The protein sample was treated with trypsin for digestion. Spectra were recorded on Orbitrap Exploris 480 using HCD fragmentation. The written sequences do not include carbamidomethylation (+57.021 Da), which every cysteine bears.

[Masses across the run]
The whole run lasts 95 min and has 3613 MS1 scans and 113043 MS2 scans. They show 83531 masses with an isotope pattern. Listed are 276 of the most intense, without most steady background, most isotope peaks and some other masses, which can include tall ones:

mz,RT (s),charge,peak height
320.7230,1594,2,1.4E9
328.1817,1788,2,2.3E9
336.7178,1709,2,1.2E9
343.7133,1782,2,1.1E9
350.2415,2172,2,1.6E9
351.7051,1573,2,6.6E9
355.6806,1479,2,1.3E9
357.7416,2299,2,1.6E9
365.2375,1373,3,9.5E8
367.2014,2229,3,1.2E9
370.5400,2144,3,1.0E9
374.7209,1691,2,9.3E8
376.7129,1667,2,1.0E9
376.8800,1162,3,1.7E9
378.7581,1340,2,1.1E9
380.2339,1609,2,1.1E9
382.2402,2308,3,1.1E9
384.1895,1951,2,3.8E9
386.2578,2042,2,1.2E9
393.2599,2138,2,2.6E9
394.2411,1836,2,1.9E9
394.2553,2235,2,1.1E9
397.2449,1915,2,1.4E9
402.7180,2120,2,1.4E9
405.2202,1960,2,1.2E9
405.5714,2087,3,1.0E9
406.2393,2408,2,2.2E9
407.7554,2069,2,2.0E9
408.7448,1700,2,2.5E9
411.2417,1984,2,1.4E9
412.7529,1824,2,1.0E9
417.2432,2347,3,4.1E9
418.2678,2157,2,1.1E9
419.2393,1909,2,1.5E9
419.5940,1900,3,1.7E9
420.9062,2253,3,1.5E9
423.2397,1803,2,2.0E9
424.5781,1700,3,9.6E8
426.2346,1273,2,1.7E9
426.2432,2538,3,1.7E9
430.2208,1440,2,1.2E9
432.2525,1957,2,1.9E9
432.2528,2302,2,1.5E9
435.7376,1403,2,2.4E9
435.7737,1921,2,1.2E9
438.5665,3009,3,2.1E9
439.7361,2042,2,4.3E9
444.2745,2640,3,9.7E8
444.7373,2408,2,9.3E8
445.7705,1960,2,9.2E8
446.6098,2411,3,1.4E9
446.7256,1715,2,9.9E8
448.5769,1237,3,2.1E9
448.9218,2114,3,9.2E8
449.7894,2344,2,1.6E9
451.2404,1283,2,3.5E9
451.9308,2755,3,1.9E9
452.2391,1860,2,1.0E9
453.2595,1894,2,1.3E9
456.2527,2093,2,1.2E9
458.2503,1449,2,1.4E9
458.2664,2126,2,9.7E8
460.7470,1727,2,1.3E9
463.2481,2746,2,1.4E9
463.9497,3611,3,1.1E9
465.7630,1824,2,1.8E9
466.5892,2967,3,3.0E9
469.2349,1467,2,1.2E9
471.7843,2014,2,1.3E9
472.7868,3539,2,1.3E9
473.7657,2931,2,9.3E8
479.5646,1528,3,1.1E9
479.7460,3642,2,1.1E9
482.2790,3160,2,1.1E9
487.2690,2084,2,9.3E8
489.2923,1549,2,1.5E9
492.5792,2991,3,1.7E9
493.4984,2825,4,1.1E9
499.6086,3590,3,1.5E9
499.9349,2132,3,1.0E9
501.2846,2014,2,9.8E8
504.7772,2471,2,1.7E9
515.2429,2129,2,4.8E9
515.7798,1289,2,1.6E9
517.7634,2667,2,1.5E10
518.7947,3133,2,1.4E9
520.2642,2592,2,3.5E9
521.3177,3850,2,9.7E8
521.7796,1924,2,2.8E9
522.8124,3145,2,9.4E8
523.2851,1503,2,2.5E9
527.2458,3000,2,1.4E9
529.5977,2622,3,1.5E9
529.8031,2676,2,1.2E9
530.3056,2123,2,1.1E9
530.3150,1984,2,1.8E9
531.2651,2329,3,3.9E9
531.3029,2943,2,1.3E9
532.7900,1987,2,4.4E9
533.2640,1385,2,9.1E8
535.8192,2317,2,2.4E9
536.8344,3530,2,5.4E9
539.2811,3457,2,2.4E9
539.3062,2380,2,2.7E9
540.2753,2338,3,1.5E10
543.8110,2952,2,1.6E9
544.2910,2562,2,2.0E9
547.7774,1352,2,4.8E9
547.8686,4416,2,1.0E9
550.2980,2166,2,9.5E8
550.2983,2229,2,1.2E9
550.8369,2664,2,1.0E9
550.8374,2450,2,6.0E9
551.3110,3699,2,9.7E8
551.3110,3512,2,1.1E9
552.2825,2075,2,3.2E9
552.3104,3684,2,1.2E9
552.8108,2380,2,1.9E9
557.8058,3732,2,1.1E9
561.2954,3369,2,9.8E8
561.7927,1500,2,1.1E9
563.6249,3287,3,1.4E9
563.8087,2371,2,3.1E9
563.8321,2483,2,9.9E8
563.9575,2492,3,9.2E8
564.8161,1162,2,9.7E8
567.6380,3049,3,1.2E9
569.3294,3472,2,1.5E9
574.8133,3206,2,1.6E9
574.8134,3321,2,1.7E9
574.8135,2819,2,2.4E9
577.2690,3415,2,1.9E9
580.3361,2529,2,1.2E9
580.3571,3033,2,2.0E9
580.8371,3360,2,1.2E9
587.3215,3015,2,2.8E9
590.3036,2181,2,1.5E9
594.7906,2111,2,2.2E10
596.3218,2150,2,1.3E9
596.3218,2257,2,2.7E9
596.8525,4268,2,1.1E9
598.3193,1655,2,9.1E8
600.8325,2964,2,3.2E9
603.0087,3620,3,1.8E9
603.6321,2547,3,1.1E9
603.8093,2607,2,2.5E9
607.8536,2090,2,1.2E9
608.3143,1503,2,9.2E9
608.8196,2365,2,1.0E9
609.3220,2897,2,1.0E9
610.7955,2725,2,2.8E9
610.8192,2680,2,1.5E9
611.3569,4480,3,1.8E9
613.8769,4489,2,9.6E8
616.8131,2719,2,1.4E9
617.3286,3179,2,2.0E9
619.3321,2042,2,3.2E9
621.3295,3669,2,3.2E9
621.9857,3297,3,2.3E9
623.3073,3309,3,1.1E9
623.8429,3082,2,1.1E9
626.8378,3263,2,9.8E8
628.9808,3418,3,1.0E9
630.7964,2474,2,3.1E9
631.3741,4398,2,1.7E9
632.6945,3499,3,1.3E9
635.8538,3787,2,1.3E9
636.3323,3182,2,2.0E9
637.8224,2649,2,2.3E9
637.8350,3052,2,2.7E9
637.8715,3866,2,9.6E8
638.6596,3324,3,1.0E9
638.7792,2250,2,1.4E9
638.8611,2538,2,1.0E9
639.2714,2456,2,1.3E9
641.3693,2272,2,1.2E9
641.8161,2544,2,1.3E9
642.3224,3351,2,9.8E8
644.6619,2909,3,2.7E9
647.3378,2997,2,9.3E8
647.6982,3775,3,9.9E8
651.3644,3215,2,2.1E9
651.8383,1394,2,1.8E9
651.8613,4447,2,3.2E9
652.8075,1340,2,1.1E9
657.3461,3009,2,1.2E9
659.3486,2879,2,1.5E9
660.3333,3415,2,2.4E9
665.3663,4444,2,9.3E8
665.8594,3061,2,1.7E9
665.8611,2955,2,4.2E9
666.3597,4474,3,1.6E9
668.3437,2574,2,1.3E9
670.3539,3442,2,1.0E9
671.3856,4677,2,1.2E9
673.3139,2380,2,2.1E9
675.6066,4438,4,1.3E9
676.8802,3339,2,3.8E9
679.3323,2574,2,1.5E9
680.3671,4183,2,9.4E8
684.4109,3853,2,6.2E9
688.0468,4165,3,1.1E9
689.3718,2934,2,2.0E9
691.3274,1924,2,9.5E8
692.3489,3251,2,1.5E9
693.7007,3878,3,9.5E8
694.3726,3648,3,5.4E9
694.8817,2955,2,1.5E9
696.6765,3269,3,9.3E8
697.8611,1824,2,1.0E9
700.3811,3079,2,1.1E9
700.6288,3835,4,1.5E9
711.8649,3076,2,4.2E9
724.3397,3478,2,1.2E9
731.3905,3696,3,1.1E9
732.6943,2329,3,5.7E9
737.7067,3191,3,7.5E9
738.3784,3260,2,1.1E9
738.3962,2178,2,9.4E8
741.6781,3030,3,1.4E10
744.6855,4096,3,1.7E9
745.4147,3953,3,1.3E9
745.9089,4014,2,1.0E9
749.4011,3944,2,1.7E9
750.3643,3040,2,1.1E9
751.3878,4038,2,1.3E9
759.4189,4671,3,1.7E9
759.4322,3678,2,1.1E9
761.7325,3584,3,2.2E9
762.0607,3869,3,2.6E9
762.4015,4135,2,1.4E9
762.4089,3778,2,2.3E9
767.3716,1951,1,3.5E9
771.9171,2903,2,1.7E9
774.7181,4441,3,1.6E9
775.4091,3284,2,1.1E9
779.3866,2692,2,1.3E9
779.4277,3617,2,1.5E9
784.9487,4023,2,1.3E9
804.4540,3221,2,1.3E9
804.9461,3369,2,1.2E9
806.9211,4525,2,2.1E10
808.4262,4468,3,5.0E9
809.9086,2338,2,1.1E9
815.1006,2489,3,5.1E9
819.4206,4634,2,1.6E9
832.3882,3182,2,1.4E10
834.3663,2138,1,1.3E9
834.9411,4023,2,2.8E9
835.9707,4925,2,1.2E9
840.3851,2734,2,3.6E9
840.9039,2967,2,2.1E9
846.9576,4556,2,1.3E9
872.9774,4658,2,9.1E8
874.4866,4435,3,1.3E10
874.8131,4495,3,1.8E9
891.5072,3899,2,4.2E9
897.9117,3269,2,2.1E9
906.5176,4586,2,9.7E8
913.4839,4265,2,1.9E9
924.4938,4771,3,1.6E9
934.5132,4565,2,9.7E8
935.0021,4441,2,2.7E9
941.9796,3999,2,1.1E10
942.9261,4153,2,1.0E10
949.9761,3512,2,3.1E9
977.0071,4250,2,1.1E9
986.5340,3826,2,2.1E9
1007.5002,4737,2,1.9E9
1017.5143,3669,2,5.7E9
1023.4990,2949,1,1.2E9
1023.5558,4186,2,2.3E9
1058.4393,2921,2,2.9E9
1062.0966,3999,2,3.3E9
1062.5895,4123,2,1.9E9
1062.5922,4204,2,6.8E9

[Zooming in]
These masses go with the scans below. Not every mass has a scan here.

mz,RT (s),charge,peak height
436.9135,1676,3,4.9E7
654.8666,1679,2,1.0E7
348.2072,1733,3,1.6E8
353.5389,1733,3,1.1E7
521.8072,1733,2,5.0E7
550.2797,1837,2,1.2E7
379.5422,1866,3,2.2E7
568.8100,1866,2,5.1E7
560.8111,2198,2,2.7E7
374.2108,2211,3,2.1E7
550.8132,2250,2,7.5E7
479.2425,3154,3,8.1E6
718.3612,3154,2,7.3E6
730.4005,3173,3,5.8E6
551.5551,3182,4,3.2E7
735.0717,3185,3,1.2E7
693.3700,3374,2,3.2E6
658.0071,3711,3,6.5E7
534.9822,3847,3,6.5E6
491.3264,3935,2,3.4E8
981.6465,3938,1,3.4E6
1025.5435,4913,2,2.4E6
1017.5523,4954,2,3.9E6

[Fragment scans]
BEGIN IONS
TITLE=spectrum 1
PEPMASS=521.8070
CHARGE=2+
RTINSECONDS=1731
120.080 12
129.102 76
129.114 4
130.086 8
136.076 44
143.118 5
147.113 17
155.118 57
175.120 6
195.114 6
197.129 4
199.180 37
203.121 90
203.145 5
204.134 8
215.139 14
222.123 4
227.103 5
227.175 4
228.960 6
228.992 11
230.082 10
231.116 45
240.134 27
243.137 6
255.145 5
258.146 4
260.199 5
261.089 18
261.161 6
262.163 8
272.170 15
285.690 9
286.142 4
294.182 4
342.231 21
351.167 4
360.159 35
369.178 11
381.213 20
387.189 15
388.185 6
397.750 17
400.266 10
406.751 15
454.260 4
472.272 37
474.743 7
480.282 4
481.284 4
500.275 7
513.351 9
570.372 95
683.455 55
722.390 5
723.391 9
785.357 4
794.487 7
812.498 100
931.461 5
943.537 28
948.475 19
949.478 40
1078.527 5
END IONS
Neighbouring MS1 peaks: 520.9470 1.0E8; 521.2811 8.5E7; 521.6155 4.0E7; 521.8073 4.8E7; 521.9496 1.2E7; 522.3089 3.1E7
Likeliest peptide: VMEIGLKPR
Estimated probability: 0.99
Fragment ions: y7 812.498 | y5 570.372 | a2 203.121 | y6 683.455 | b2 231.116 | y8^2 472.272 | b3 360.159 | y8 943.537 | y6^2 342.231 | internal ME 261.089 | y7-H2O^2 397.750 | y7^2 406.751 | y2 272.170 | y3 400.266 | y4 513.351 | y5^2 285.690 | y7-H2O 794.487 | y1 175.120 | y2-NH3 255.145 | immonium R 129.114

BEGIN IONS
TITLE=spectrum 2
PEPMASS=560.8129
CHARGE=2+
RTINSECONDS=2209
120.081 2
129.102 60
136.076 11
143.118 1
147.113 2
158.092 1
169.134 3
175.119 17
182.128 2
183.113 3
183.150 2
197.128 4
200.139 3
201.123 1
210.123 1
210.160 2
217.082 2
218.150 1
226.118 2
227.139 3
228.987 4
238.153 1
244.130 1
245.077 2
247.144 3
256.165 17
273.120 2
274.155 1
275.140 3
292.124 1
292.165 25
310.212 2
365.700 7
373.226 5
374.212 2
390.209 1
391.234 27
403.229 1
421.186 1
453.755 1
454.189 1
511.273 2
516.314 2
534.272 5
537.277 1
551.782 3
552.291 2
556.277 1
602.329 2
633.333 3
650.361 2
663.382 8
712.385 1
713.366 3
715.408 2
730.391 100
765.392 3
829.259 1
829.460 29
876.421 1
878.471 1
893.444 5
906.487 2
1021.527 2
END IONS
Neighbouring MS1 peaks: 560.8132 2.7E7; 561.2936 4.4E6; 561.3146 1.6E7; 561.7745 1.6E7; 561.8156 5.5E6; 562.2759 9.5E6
Likeliest peptide: YKVPVLMDR
Estimated probability: 0.99
Fragment ions: y6 730.391 | y7 829.460 | b3 391.234 | b2 292.165 | y1 175.119 | immonium Y 136.076 | y6^2 365.700 | b3-H2O 373.226 | y4 534.272 | internal VP 197.128 | internal VP-CO 169.134 | b2-NH3 275.140 | y5 633.333 | y6-NH3 713.366 | internal PVL 310.212 | y2-NH3 273.120 | y3 421.186 | y6-H2O 712.385 | y1-NH3 158.092 | b2-H2O 274.155 | internal PVLMD 556.277

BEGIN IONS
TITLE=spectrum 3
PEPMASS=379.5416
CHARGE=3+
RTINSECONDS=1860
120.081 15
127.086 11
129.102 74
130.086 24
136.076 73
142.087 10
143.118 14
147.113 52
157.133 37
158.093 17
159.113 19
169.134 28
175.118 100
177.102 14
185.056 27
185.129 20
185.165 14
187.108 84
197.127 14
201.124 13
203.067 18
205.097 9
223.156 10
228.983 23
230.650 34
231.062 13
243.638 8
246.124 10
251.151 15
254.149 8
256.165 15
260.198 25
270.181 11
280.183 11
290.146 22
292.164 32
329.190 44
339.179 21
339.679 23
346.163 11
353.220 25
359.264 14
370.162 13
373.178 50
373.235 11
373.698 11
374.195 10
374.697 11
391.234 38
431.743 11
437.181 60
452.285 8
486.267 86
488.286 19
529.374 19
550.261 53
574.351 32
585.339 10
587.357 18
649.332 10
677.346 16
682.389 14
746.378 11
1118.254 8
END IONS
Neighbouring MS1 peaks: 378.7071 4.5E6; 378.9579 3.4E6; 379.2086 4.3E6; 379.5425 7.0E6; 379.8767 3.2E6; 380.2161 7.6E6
Compared with scan 2, this peptide measures about 15.99 Da heavier. The peaks in common include scan 2's b2, b3 and y1. Moved by the same mass, divided by the ion's charge: scan 2's y3 to 437.181, y4 to 550.261, y5 to 649.332, y6 to 746.378, y6^2 to 373.698.
Likeliest peptide: YKVPVLM[Oxidation]DR
Estimated probability: 0.98
Fragment ions: y1 175.118 | y4-CH4SO 486.267 | immonium Y 136.076 | y3 437.181 | y4 550.261 | b3 391.234 | b2 292.164 | y2 290.146 | b4 488.286 | b5 587.357 | y1-NH3 158.093 | y6-CH4SO 682.389 | y6 746.378 | y6^2 373.698 | y5 649.332 | y5-CH4SO 585.339

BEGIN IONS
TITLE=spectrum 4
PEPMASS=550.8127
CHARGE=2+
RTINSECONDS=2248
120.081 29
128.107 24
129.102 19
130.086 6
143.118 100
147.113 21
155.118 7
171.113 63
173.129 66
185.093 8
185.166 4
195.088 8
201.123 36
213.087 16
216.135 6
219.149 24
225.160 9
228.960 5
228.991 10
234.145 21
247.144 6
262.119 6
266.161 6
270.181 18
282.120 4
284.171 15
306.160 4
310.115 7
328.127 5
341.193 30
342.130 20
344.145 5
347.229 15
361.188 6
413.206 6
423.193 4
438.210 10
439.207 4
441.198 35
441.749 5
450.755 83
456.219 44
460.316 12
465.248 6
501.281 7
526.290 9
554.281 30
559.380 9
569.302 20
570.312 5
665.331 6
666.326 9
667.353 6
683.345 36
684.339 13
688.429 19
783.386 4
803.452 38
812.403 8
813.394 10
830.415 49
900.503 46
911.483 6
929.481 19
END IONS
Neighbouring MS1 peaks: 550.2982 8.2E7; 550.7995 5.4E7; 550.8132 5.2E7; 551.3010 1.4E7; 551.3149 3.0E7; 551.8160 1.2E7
Likeliest peptide: VTPDEVIISK
Estimated probability: 0.99
Fragment ions: y8^2 450.755 | a2 173.129 | y8 900.503 | y7 803.452 | b2 201.123 | internal PDEV 441.198 | internal PDEVI 554.281 | y2 234.145 | y1 147.113 | internal PDE 342.130 | y6 688.429 | y1-H2O 129.102 | a3 270.181 | y3 347.229 | y4 460.316 | y5 559.380 | y9^2 501.281 | y2-H2O 216.135 | y1-NH3 130.086 | b4 413.206 | y8-H2O^2 441.749 | internal DEV 344.145

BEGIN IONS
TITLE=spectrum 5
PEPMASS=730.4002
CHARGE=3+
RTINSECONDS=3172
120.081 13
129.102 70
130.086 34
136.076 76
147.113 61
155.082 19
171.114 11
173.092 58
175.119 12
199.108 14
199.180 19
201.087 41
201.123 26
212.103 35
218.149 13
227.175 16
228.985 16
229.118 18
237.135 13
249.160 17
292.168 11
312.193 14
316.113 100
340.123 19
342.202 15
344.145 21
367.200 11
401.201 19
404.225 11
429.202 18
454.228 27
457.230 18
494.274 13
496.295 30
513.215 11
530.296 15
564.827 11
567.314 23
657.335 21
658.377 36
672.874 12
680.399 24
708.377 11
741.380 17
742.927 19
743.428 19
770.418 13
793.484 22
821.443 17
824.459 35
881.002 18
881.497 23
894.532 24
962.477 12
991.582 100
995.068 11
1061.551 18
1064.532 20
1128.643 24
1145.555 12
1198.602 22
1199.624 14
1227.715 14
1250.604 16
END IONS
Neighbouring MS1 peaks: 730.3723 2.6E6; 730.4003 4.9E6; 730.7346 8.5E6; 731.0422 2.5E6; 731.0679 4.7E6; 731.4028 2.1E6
Likeliest peptide: AEDLLYKEVHPTIIISGYK
Estimated probability: 0.99
Fragment ions: y9 991.582 | b3 316.113 | immonium Y 136.076 | y1-H2O 129.102 | y1 147.113 | a2 173.092 | b2 201.087 | y14^2 824.459 | y1-NH3 130.086 | y9^2 496.295 | y4 454.228 | internal IS 201.123 | y8 894.532 | y10 1128.643 | y6 680.399 | y15^2 iso1 881.497 | y5 567.314 | y7 793.484 | b10 1198.602 | a4 401.201 | internal LL-CO 199.180 | y13^2 iso1 743.428 | y13^2 742.927 | y15^2 881.002 | b9 1061.551 | b4 429.202 | internal DL 229.118 | internal LL 227.175 | internal DLL 342.202 | internal PTI 312.193 | y11 1227.715 | internal PT 199.108 | internal KEVH 494.274 | internal VH 237.135 | b8 962.477 | y3 367.200 | y10^2 564.827 | y2-H2O 292.168 | y17^2 995.068 | internal PT-CO 171.114

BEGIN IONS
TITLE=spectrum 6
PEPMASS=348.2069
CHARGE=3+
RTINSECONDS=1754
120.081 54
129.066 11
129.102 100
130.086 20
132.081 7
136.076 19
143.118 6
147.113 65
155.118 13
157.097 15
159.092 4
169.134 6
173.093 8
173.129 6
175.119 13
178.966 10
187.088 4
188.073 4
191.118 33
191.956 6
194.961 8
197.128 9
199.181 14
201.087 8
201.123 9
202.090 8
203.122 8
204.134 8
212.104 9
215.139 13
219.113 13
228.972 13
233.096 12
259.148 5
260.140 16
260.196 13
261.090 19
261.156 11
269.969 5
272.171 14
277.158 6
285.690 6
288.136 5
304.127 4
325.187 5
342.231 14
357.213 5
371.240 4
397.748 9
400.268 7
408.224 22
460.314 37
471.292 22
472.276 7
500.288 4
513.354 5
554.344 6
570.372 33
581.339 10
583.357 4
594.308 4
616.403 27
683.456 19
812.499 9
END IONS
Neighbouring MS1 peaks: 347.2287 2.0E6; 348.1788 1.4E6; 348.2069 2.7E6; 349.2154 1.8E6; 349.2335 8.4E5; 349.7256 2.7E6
Same neutral mass as scan 1, at another charge and at about the same time. Recurring here: that scan's y3, y4, y5, y5^2, y6, y6^2, y7 and y8^2.
Likeliest peptide: VMEIGLKPR
Estimated probability: 0.99
Fragment ions: y5 570.372 | y6 683.456 | y2 272.171 | y6^2 342.231 | y1 175.119 | y7-H2O^2 397.748 | y7 812.499 | a2 203.122 | y3 400.268 | y8^2 472.276 | y5^2 285.690 | y4 513.354

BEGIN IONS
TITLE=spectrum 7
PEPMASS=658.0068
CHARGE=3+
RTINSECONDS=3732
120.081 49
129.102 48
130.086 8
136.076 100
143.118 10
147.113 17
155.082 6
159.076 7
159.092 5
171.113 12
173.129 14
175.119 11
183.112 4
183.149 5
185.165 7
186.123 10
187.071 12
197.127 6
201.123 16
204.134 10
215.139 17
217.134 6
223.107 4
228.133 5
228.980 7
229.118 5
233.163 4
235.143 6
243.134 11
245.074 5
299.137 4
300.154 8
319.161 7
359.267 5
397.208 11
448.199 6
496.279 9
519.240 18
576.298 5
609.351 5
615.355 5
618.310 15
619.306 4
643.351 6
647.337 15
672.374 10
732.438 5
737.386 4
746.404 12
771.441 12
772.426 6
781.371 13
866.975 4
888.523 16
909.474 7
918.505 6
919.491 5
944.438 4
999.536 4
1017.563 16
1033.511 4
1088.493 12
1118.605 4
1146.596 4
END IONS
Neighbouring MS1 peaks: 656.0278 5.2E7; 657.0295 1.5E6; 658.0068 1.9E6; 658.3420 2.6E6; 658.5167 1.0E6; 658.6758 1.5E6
Likeliest peptide: KFPGLEVLGSYYVAEDGK
Estimated probability: 0.99
Fragment ions: immonium Y 136.076 | immonium F 120.081 | y1-H2O 129.102 | y5 519.240 | y1 147.113 | internal LE-CO 215.139 | internal EV-CO 201.123 | y6 618.310 | y7 781.371 | internal GL 171.113 | y10 1088.493 | b7 771.441 | internal LE 243.134 | internal PGLE 397.208 | y2 204.134 | internal GL-CO 143.118 | b6 672.374 | y2-H2O 186.123 | internal PGLEV 496.279 | y1-NH3 130.086 | internal GLE 300.154 | y3 319.161 | internal PG 155.082 | internal EV 229.118 | y8 944.438

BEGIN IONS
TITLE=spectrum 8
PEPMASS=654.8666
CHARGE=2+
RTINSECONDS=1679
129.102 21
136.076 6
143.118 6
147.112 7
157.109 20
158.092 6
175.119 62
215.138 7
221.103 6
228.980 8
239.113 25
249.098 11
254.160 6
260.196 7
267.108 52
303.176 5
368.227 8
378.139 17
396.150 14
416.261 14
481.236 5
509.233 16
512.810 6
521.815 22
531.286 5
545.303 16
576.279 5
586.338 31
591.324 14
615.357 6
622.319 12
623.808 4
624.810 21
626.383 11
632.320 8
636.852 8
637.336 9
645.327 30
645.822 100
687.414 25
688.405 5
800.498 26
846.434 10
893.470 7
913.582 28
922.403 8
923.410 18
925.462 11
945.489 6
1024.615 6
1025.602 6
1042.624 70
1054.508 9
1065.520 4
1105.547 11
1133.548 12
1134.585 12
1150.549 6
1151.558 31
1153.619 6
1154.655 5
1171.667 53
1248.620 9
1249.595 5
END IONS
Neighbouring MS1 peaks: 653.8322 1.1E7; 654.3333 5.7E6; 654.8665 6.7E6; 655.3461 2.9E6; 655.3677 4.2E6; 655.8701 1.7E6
Likeliest peptide: HEELLK[Methyl]ELQR
Estimated probability: 0.90
Fragment ions: y8 1042.624 | y1 175.119 | y9 1171.667 | b2 267.108 | y9^2 586.338 | y7 913.582 | y6 800.498 | y5 687.414 | a2 239.113 | y8^2 521.815 | y1-H2O 157.109 | b3-H2O 378.139 | y4 545.303 | b4 509.233 | b3 396.150 | y3 416.261 | b5 622.319 | b2-H2O 249.098 | b7 893.470 | y8-NH3 1025.602 | y1-NH3 158.092 | y8-H2O^2 512.810 | y8-H2O 1024.615 | y2 303.176 | a4 481.236

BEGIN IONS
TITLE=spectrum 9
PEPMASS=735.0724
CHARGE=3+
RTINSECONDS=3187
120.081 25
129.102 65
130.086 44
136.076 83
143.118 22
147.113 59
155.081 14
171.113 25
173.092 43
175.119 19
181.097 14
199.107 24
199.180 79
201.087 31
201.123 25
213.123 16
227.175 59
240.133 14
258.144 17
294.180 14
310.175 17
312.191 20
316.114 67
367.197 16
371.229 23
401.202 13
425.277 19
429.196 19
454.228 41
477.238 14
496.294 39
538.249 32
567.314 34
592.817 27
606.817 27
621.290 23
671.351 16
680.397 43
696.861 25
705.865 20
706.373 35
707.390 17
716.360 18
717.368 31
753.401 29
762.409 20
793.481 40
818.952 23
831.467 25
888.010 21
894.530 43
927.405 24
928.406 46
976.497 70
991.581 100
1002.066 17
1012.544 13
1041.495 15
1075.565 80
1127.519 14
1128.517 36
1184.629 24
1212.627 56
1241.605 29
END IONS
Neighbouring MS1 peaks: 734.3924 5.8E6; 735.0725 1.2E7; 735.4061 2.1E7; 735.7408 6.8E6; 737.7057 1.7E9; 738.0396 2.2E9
Compared with scan 5, this peptide measures about 14.02 Da heavier. The peaks in common include scan 5's y3, y4, y5, y6, y7, y8, y9 and y9^2. Moved by the same mass, divided by the ion's charge: scan 5's b8 to 976.497, b9 to 1075.565, b10 to 1212.627, y14^2 to 831.467, y15^2 to 888.010.
Likeliest peptide: AEDLLYK[Methyl]EVHPTIIISGYK
Estimated probability: 0.65
Lower-ranked matches: AEDLLYKE[Methyl]VHPTIIISGYK (0.25)
Fragment ions (first sequence): y9 991.581 | immonium Y 136.076 | b9 1075.565 | internal LL-CO 199.180 | b8 976.497 | b3 316.114 | y1-H2O 129.102 | y1 147.113 | internal LL 227.175 | b10 1212.627 | y1-NH3 130.086 | a2 173.092 | y8 894.530 | y6 680.397 | y4 454.228 | y7 793.481 | y9^2 496.294 | y5 567.314 | b2 201.087 | b13-H2O^2 753.401 | b10^2 606.817 | internal IS 201.123 | b12-H2O^2 696.861 | internal PT-CO 171.113 | y14^2 831.467 | a10 1184.629 | internal PT 199.107 | internal K[Methyl]EV 371.229 | b14^2 818.952 | y15^2 888.010 | b13^2 762.409 | b12^2 705.865 | internal PTI 312.191 | internal PTII 425.277 | b4 429.196 | y2 310.175 | internal ISG 258.144 | y17^2 1002.066 | y3 367.197 | internal ISG-H2O 240.133 | internal PT-H2O 181.097 | internal PTI-H2O 294.180 | a4 401.202

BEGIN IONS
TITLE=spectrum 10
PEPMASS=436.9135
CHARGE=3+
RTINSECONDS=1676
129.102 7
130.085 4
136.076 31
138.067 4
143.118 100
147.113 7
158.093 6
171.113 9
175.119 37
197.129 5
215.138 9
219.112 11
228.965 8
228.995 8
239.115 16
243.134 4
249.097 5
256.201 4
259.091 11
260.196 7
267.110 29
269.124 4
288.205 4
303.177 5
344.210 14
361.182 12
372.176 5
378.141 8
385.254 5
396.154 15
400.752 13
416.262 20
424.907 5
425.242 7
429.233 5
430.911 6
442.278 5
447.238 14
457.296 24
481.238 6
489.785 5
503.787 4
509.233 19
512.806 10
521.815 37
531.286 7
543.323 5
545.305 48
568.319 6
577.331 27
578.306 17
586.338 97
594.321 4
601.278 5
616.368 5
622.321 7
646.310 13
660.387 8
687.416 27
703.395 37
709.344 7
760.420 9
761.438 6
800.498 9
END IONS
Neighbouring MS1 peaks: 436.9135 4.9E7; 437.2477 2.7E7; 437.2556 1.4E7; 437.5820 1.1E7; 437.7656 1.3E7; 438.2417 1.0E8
The same neutral mass as scan 8, at another charge and at about the same time. The peaks in common include scan 8's y1, y2, y3, y4, y5, y6, y8^2 and y9^2.
Likeliest peptide: HEELLK[Methyl]ELQR
Estimated probability: 0.90
Fragment ions: y9^2 586.338 | y4 545.305 | y1 175.119 | y8^2 521.815 | b2 267.110 | y5 687.416 | y9-H2O^2 577.331 | y7^2 457.296 | y3 416.262 | b4 509.233 | a2 239.115 | b3 396.154 | y5^2 344.210 | b7^2 447.238 | y6^2 400.752 | internal EE 259.091 | y8-H2O^2 512.806 | internal EL-CO 215.138 | y6 800.498 | b3-H2O 378.141 | b5 622.321 | p-H2O^3 430.911 | a4 481.238 | y1-NH3 158.093 | internal EEL 372.176 | y2 303.177 | b2-H2O 249.097 | a5 594.321 | b8^2 503.787 | internal LK[Methyl] 256.201 | internal EL 243.134

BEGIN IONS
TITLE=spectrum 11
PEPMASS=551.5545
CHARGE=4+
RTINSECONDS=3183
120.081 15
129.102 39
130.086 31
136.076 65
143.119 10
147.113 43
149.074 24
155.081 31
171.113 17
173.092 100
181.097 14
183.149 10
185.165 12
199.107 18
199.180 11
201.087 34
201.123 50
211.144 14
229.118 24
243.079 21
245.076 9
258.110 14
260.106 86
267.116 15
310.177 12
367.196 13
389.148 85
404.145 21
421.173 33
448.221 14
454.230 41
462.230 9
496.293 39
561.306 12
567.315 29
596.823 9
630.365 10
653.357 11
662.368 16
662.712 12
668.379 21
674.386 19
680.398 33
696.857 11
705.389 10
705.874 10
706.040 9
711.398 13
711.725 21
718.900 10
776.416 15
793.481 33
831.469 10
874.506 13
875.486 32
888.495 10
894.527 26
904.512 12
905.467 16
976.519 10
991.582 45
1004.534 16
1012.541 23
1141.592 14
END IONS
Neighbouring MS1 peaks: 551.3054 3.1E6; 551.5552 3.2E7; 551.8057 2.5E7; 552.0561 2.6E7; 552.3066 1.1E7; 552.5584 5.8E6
Against scan 5, this peptide measures about 14.01 Da heavier. Recurring here: that scan's y3, y4, y5, y6, y7, y8, y9 and y9^2. Moved by the same mass, divided by the ion's charge: scan 5's y14^2 to 831.469.
Likeliest peptide: AEDLLYK[Methyl]EVHPTIIISGYK
Estimated probability: 0.60
Lower-ranked matches: AEDLLYKE[Methyl]VHPTIIISGYK (0.20); AED[Methyl]LLYKEVHPTIIISGYK (0.05)
Fragment ions (first sequence): a2 173.092 | immonium Y 136.076 | internal IS 201.123 | y9 991.582 | y1 147.113 | y4 454.230 | y9^2 496.293 | y1-H2O 129.102 | b2 201.087 | y6 680.398 | y7 793.481 | b15^2 875.486 | y1-NH3 130.086 | y5 567.315 | y8 894.527 | internal DL 229.118 | y17^3 668.379 | internal PT 199.107 | internal PT-CO 171.113 | internal PT-H2O 181.097 | y3 367.196 | y18^3 711.398 | y2 310.177 | b12-H2O^2 696.857 | y14^2 831.469 | b12^2 705.874 | internal ED 245.076

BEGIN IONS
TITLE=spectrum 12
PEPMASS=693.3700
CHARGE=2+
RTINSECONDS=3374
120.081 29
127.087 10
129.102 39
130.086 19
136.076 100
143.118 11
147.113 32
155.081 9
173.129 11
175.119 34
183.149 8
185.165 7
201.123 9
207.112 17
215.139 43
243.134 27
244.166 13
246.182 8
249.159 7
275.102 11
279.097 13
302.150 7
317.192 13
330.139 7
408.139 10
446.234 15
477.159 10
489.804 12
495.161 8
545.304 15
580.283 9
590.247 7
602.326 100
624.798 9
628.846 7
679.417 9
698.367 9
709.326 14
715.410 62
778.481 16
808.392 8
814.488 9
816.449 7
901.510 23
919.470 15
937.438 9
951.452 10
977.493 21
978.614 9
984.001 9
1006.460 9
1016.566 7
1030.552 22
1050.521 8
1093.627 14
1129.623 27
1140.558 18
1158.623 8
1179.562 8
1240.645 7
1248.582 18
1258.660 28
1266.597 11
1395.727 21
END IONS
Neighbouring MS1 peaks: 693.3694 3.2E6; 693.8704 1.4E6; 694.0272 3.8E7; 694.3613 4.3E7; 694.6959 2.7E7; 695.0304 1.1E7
Likeliest peptide: [Acetyl]-SYDSIVKQYLK
Estimated probability: 0.99
Fragment ions: immonium Y 136.076 | y1-H2O 129.102 | y1 147.113 | y1-NH3 130.086 | y6 778.481 | y9 1093.627 | y8^2 489.804 | b2-H2O 275.102 | b3 408.139 | b4-H2O 477.159 | y5 679.417 | y8 978.614 | b5-H2O 590.247 | y10^2 628.846
Another precursor seems to contribute: IETNNLHEVESVLGVEAAR (3+, m/z 694.03): y1 175.119 | b2 243.134 | y3 317.192 | y4 446.234 | y5 545.304 | y6 602.326 | y7 715.410 | y9 901.510 | b8 951.452 | y10 1030.552 | b9 1050.521 | y11 1129.623 | b10 1179.562 | y12 1258.660 | b11 1266.597 | y13 1395.727

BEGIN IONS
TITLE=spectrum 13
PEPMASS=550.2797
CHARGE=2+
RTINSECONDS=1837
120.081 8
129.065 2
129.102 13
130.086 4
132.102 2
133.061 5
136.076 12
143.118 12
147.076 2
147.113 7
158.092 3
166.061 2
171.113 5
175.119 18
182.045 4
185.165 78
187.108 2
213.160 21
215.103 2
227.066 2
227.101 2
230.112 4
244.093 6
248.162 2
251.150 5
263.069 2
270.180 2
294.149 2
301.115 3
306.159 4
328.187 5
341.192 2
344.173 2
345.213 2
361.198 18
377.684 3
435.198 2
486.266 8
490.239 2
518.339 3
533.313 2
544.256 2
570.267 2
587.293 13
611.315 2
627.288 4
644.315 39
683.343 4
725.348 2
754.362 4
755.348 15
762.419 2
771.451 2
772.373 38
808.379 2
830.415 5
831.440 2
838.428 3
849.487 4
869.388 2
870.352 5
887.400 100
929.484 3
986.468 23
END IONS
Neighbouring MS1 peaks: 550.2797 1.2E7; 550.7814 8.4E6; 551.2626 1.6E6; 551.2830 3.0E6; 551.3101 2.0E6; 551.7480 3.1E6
Likeliest peptide: IVDQGPEWR
Estimated probability: 0.99
Fragment ions: y7 887.400 | a2 185.165 | y5 644.315 | y6 772.373 | y8 986.468 | b2 213.160 | y2 361.198 | y1 175.119 | y6-NH3 755.348 | y4 587.293 | internal DQ 244.093 | b3 328.187 | y6-H2O 754.362 | y5-NH3 627.288 | y6-H2O^2 377.684 | y1-NH3 158.092 | internal DQG 301.115 | y2-NH3 344.173 | internal VD 215.103 | internal PE 227.101 | y7-H2O 869.388 | y4-NH3 570.267 | y7-H2O^2 435.198 | internal VD-CO 187.108 | y4^2 294.149 | y3 490.239

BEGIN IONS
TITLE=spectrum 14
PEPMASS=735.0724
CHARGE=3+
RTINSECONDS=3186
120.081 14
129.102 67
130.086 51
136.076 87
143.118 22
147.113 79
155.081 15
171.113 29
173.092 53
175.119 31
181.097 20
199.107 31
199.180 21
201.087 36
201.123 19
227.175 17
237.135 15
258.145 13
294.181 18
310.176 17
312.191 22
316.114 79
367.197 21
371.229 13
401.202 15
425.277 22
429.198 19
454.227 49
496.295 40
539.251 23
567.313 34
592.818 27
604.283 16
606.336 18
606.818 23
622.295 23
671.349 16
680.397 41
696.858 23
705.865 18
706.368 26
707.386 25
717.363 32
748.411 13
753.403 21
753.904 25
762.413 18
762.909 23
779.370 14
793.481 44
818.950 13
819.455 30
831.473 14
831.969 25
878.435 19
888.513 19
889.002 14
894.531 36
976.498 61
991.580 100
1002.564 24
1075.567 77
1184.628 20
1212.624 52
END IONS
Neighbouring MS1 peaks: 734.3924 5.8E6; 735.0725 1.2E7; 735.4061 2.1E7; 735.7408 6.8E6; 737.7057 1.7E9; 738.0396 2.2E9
Compared with scan 5, this peptide measures about 14.02 Da heavier. Recurring here: that scan's y3, y4, y5, y6, y7, y8, y9 and y9^2. Moved by the same mass, divided by the ion's charge: that scan's b8 to 976.498, b9 to 1075.567, b10 to 1212.624, y14^2 to 831.473.
Likeliest peptide: AEDLLYK[Methyl]EVHPTIIISGYK
Estimated probability: 0.65
Lower-ranked matches: AEDLLYKE[Methyl]VHPTIIISGYK (0.25)
Fragment ions (first sequence): y9 991.580 | immonium Y 136.076 | b3 316.114 | y1 147.113 | b9 1075.567 | y1-H2O 129.102 | b8 976.498 | a2 173.092 | b10 1212.624 | y1-NH3 130.086 | y4 454.227 | y7 793.481 | y6 680.397 | y9^2 496.295 | y8 894.531 | b2 201.087 | y5 567.313 | internal PT 199.107 | internal PT-CO 171.113 | b12^2 iso1 706.368 | y14^2 iso1 831.969 | b13-H2O^2 iso1 753.904 | b13^2 iso1 762.909 | b12-H2O^2 696.858 | b10^2 606.818 | internal PTI 312.191 | internal PTII 425.277 | y3 367.197 | b13-H2O^2 753.403 | internal LL-CO 199.180 | a10 1184.628 | internal PT-H2O 181.097 | b4 429.198 | internal IS 201.123 | b12^2 705.865 | b13^2 762.413 | internal PTI-H2O 294.181 | internal LL 227.175 | y2 310.176 | internal VH 237.135 | a4 401.202 | y14^2 831.473 | b14^2 818.950 | internal ISG 258.145 | internal K[Methyl]EV 371.229

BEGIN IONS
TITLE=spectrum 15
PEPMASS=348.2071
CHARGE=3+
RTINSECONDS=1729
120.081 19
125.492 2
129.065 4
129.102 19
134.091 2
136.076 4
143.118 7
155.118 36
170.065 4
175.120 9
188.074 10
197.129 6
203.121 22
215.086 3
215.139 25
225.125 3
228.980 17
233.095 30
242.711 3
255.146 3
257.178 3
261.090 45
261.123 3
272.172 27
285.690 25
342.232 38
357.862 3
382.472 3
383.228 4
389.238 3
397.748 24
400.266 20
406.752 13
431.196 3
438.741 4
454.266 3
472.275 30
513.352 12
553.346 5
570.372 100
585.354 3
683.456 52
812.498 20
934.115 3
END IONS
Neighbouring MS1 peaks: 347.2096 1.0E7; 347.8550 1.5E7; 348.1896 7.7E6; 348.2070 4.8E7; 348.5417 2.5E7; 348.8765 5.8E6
Same neutral mass as scan 1, in a different charge state and at about the same time. Shared peaks include scan 1's y4, y5, y5^2, y6, y6^2, y7, y7^2 and y8^2.
Likeliest peptide: VMEIGLKPR
Estimated probability: 0.99
Fragment ions: y5 570.372 | y6 683.456 | internal ME 261.090 | y6^2 342.232 | y8^2 472.275 | internal ME-CO 233.095 | y2 272.172 | y5^2 285.690 | y7-H2O^2 397.748 | a2 203.121 | y3 400.266 | y7 812.498 | y7^2 406.752 | y4 513.352 | y1 175.120 | y5-NH3 553.346 | y2-NH3 255.146 | internal MEIG 431.196 | y4^2 257.178

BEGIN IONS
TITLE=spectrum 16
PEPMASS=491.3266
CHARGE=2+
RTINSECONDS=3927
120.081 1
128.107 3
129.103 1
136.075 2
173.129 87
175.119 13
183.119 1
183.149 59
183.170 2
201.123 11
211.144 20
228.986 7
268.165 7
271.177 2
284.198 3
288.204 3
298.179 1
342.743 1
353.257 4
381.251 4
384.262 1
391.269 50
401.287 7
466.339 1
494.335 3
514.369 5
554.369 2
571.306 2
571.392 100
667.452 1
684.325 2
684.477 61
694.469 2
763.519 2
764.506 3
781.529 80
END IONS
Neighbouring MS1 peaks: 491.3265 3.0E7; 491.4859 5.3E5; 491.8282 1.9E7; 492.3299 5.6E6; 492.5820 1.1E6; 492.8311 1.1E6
Likeliest peptide: SIPLGLLLR
Estimated probability: 0.98
Fragment ions: y5 571.392 | a2 173.129 | y7 781.529 | y6 684.477 | internal IP-CO 183.149 | y7^2 391.269 | internal IP 211.144 | y1 175.119 | b2 201.123 | internal PLG 268.165 | y3 401.287 | y4 514.369 | internal IPLG 381.251 | internal PLGLL 494.335 | internal LGL 284.198 | y7-NH3 764.506 | y2 288.204 | y2-NH3 271.177 | y5-NH3 554.369 | b3 298.179 | y6-NH3 667.452 | y3-NH3 384.262 | y6^2 342.743

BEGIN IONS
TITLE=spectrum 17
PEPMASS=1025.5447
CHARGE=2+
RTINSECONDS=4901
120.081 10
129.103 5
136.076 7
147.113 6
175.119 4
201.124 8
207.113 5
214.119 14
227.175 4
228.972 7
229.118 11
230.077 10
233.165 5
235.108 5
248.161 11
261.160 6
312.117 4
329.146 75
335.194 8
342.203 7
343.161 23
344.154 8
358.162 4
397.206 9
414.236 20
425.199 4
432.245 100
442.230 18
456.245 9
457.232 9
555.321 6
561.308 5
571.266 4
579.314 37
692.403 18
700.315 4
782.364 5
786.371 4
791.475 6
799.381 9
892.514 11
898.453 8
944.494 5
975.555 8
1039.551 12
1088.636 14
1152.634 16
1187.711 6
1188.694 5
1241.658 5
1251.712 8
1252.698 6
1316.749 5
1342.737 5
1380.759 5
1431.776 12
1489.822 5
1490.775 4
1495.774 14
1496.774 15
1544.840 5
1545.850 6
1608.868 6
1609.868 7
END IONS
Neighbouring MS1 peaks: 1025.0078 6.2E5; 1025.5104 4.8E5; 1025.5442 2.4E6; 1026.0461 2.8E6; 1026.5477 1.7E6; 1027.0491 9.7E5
Likeliest peptide: VNDLLDEVIM[Oxidation]TVLFPSTK
Estimated probability: 0.99
Fragment ions: y4 432.245 | b3 329.146 | y5 579.314 | internal NDL 343.161 | y4-H2O 414.236 | y6 692.403 | b4 442.230 | y10 1152.634 | y13 iso1 1496.774 | y13 1495.774 | y10-CH4SO 1088.636 | b2 214.119 | y9 1039.551 | y13-CH4SO 1431.776 | y8 892.514 | internal DL 229.118 | y2 248.161 | internal ND 230.077 | immonium F 120.081 | b7 799.381 | internal DLLD 457.232 | internal NDLL 456.245 | y3 335.194 | y9-CH4SO 975.555 | internal TV 201.124 | y11 1251.712 | b8 898.453 | y14 iso1 1609.868 | internal DLL 342.203 | y14 1608.868 | internal LF 261.160 | b5 555.321 | y1 147.113 | y7 791.475 | y11-CH4SO 1187.711 | y12 1380.759 | y1-H2O 129.103 | y5-H2O 561.308 | b7-NH3 782.364 | internal LF-CO 233.165 | y12-CH4SO 1316.749 | b3-NH3 312.117 | internal LL 227.175 | internal LDE 358.162 | b4-NH3 425.199

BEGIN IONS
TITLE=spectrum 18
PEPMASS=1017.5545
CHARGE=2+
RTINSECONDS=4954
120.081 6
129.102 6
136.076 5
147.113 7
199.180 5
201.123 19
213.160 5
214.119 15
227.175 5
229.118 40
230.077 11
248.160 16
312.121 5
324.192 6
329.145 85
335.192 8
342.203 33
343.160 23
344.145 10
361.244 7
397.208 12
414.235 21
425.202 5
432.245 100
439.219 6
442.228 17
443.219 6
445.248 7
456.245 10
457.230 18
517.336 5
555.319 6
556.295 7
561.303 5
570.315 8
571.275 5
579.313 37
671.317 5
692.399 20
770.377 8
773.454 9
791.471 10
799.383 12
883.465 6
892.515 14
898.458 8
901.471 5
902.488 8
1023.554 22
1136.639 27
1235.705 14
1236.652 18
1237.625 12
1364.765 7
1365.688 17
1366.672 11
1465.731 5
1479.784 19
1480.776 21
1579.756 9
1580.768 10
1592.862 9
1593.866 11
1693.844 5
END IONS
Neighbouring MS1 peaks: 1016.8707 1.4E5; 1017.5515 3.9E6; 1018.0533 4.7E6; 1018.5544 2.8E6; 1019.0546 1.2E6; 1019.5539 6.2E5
Compared with scan 17, the neutral mass is about 15.98 Da lighter. Recurring here: that scan's y1, y2, y3, y4, y5, y6, y7 and y8. Shifted by that mass: scan 17's y9 to 1023.554, y10 to 1136.639, y11 to 1235.705, y13 to 1479.784, y14 to 1592.862.
Likeliest peptide: VNDLLDEVIMTVLFPSTK
Estimated probability: 0.90
Fragment ions: y4 432.245 | b3 329.145 | internal DL 229.118 | y5 579.313 | internal DLL 342.203 | y10 1136.639 | internal NDL 343.160 | y9 1023.554 | y13 iso1 1480.776 | y4-H2O 414.235 | y6 692.399 | y13 1479.784 | internal TV 201.123 | internal DLLD 457.230 | b4 442.228 | y2 248.160 | b2 214.119 | y8 892.515 | y11 1235.705 | b7 799.383 | internal ND 230.077 | y14 iso1 1593.866 | internal NDLL 456.245 | y7 791.471 | internal DEV 344.145 | y7-H2O 773.454 | y14 1592.862 | b8 898.458 | y3 335.192 | y1 147.113 | internal VIMT 445.248 | y1-H2O 129.102 | immonium F 120.081 | b5 555.319 | internal LL-CO 199.180 | internal LL 227.175 | b4-NH3 425.202 | y5-H2O 561.303 | internal VI 213.160 | b3-NH3 312.121

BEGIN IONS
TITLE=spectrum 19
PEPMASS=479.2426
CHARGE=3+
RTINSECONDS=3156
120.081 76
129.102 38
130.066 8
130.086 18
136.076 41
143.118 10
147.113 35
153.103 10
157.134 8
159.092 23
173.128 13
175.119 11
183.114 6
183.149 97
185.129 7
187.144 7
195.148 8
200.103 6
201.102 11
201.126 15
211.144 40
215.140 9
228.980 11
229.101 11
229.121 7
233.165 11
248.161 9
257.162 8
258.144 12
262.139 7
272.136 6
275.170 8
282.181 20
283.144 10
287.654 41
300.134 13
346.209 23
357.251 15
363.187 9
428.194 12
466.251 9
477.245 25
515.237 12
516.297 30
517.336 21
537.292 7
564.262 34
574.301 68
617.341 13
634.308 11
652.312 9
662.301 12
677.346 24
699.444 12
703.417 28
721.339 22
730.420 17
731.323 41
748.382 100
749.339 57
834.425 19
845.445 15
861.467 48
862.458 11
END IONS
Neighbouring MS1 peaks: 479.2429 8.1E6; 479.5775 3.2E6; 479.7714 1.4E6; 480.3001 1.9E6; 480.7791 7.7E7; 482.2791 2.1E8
Likeliest peptide: DRWGFSIPMAQK
Estimated probability: 0.99
Fragment ions: immonium F 120.081 | y5 574.301 | b6 749.339 | y5^2 287.654 | b6-H2O 731.323 | y1-H2O 129.102 | y1 147.113 | y4 477.245 | y3 346.209 | immonium W 159.092 | a6 721.339 | y1-NH3 130.086 | internal PMAQ 428.194 | b5 662.301 | y2-NH3 258.144 | b4 515.237 | a5 634.308 | y2 275.170 | y2-H2O 257.162 | b2 272.136

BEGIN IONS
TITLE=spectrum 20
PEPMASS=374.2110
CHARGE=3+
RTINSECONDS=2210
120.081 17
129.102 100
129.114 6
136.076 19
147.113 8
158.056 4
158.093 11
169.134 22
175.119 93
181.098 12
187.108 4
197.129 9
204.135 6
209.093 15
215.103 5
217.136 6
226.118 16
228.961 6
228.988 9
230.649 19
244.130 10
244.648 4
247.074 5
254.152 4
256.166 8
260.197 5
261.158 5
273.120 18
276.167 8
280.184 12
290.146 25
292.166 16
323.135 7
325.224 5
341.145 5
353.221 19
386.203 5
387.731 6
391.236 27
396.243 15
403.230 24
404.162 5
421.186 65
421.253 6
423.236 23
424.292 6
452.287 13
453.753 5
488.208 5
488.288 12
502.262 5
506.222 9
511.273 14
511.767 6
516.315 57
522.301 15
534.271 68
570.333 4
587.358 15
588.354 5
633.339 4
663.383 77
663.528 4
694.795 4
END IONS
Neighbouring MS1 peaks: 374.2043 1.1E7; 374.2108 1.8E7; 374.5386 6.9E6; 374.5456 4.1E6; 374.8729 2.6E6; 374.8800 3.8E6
The same neutral mass as scan 2, at another charge and at about the same time. Recurring here: that scan's b2, b3, y1, y3, y4 and y5.
Likeliest peptide: YKVPVLMDR
Estimated probability: 0.99
Fragment ions: y1 175.119 | y4 534.271 | y3 421.186 | b3 391.236 | y2 290.146 | immonium Y 136.076 | y2-NH3 273.120 | b2 292.166 | b5 587.358 | b4 488.288 | y1-NH3 158.093 | immonium R 129.114 | internal KVPV 424.292 | y3-NH3 404.162 | internal KVP 325.224 | y5 633.339 | b4^2 244.648 | b5-NH3 570.333

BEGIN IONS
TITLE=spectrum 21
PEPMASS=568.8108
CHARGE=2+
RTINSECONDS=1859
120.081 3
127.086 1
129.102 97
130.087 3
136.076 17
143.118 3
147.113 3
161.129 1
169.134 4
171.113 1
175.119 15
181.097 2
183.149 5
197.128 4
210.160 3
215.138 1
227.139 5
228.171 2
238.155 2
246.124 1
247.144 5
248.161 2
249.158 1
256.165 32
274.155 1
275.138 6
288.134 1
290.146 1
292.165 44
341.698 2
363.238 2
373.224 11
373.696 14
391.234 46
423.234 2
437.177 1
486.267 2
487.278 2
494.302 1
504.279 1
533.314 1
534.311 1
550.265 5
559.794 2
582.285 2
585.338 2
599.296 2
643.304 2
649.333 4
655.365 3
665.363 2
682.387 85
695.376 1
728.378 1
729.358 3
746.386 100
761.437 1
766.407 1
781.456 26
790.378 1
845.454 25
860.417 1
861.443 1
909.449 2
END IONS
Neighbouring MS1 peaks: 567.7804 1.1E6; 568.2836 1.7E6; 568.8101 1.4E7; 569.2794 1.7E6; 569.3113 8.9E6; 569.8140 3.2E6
The same neutral mass as scan 3, at another charge and at about the same time. Recurring here: that scan's b3, y1, y2, y3, y4, y5, y6 and y6^2.
Likeliest peptide: YKVPVLM[Oxidation]DR
Estimated probability: 0.99
Fragment ions: y6 746.386 | y6-CH4SO 682.387 | b3 391.234 | b2 292.165 | y7-CH4SO 781.456 | y7 845.454 | immonium Y 136.076 | y1 175.119 | y6^2 373.696 | b3-H2O 373.224 | b2-NH3 275.138 | y4 550.265 | y5 649.333 | internal VP 197.128 | internal VP-CO 169.134 | y6-NH3 729.358 | internal KV 228.171 | y4-CH4SO 486.267 | a3 363.238 | y6-CH4SO^2 341.698 | y5-CH4SO 585.338 | y8^2 487.278 | y7^2 423.234 | y2 290.146 | y6-H2O 728.378 | b2-H2O 274.155 | y3 437.177

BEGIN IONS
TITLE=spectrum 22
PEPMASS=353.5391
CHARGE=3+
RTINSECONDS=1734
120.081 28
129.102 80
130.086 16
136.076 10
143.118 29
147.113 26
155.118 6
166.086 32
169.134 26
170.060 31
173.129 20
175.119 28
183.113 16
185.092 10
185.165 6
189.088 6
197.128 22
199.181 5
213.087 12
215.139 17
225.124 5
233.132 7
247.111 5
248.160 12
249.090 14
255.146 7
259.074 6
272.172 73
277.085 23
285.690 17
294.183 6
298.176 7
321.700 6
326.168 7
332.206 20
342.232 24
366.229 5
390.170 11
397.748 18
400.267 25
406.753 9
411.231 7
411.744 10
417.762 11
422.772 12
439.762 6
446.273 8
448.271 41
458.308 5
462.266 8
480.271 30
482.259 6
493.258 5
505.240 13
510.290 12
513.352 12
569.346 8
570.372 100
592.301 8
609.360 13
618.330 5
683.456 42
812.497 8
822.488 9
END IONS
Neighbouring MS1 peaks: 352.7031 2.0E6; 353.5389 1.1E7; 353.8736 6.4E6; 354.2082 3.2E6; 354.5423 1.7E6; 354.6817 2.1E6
Against scan 15, this peptide measures about 16.00 Da heavier. Shared peaks include that scan's y3, y4, y5, y5^2, y6, y6^2, y7 and y7^2. Moved by the same mass, divided by the ion's charge: that scan's y8^2 to 480.271.
Likeliest peptide: VM[Oxidation]EIGLKPR
Estimated probability: 0.99
Fragment ions: y5 570.372 | y2 272.172 | y6 683.456 | y8-CH4SO^2 448.271 | y8^2 480.271 | y1 175.119 | y3 400.267 | y6^2 342.232 | p-CH4SO^3 332.206 | y7-H2O^2 397.748 | y5^2 285.690 | b2-CH4SO 183.113 | y4 513.352 | internal M[Oxidation]EI 390.170 | y7^2 406.753 | y7 812.497 | y2-NH3 255.146 | b5-CH4SO 482.259 | b2 247.111

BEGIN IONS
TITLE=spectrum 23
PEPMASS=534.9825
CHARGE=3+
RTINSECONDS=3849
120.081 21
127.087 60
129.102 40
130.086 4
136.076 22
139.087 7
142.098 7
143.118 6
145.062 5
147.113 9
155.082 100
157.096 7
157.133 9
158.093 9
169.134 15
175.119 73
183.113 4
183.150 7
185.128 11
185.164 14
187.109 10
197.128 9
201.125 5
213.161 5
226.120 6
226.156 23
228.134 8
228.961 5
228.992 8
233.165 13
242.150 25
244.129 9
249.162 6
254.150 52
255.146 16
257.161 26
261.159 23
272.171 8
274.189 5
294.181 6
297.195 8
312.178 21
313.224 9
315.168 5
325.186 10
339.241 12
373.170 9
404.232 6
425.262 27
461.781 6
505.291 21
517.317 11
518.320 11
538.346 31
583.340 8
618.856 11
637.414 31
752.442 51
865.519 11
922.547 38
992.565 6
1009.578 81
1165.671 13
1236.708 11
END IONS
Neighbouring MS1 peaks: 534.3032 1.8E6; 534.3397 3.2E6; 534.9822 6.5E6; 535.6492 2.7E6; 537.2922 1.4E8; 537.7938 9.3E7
Likeliest peptide: GPVIAGVSGLDVLLHR
Estimated probability: 0.99
Fragment ions: b2 155.082 | y9 1009.578 | y1 175.119 | a2 127.087 | b3 254.150 | y6 752.442 | internal GV-CO 129.102 | y8 922.547 | y5 637.414 | y4 538.346 | y3 425.262 | internal IAG 242.150 | a3 226.156 | y9^2 505.291 | y2 312.178 | internal PV-CO 169.134 | internal VI-CO 185.164 | y11 1165.671 | internal IA 185.128 | y12 1236.708 | y7 865.519 | y12^2 618.856 | internal VS 187.109 | y1-NH3 158.093 | internal GVS 244.129 | internal IA-CO 157.133 | internal SGLD 373.170 | internal PV 197.128 | y11^2 583.340 | internal AGV 228.134 | internal GV 157.096 | internal GVS-H2O 226.120 | y8^2 461.781 | internal VI 213.161 | internal AGVS 315.168 | internal SG 145.062

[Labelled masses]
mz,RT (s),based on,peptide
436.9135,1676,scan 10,HEELLK[Methyl]ELQR
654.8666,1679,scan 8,HEELLK[Methyl]ELQR
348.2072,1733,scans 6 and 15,VMEIGLKPR
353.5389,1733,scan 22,VM[Oxidation]EIGLKPR
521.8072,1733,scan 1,VMEIGLKPR
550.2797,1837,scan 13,IVDQGPEWR
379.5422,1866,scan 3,YKVPVLM[Oxidation]DR
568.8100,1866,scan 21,YKVPVLM[Oxidation]DR
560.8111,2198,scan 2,YKVPVLMDR
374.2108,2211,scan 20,YKVPVLMDR
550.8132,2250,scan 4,VTPDEVIISK
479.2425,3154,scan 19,DRWGFSIPMAQK
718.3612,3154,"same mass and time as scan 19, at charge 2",DRWGFSIPMAQK
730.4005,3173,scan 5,AEDLLYKEVHPTIIISGYK
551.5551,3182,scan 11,AEDLLYK[Methyl]EVHPTIIISGYK (site uncertain)
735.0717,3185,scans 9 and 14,AEDLLYK[Methyl]EVHPTIIISGYK (site uncertain)
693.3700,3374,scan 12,[Acetyl]-SYDSIVKQYLK
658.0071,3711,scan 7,KFPGLEVLGSYYVAEDGK
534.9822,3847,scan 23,GPVIAGVSGLDVLLHR
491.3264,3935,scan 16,SIPLGLLLR
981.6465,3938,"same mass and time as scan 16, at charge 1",SIPLGLLLR
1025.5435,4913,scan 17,VNDLLDEVIM[Oxidation]TVLFPSTK
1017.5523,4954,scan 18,VNDLLDEVIMTVLFPSTK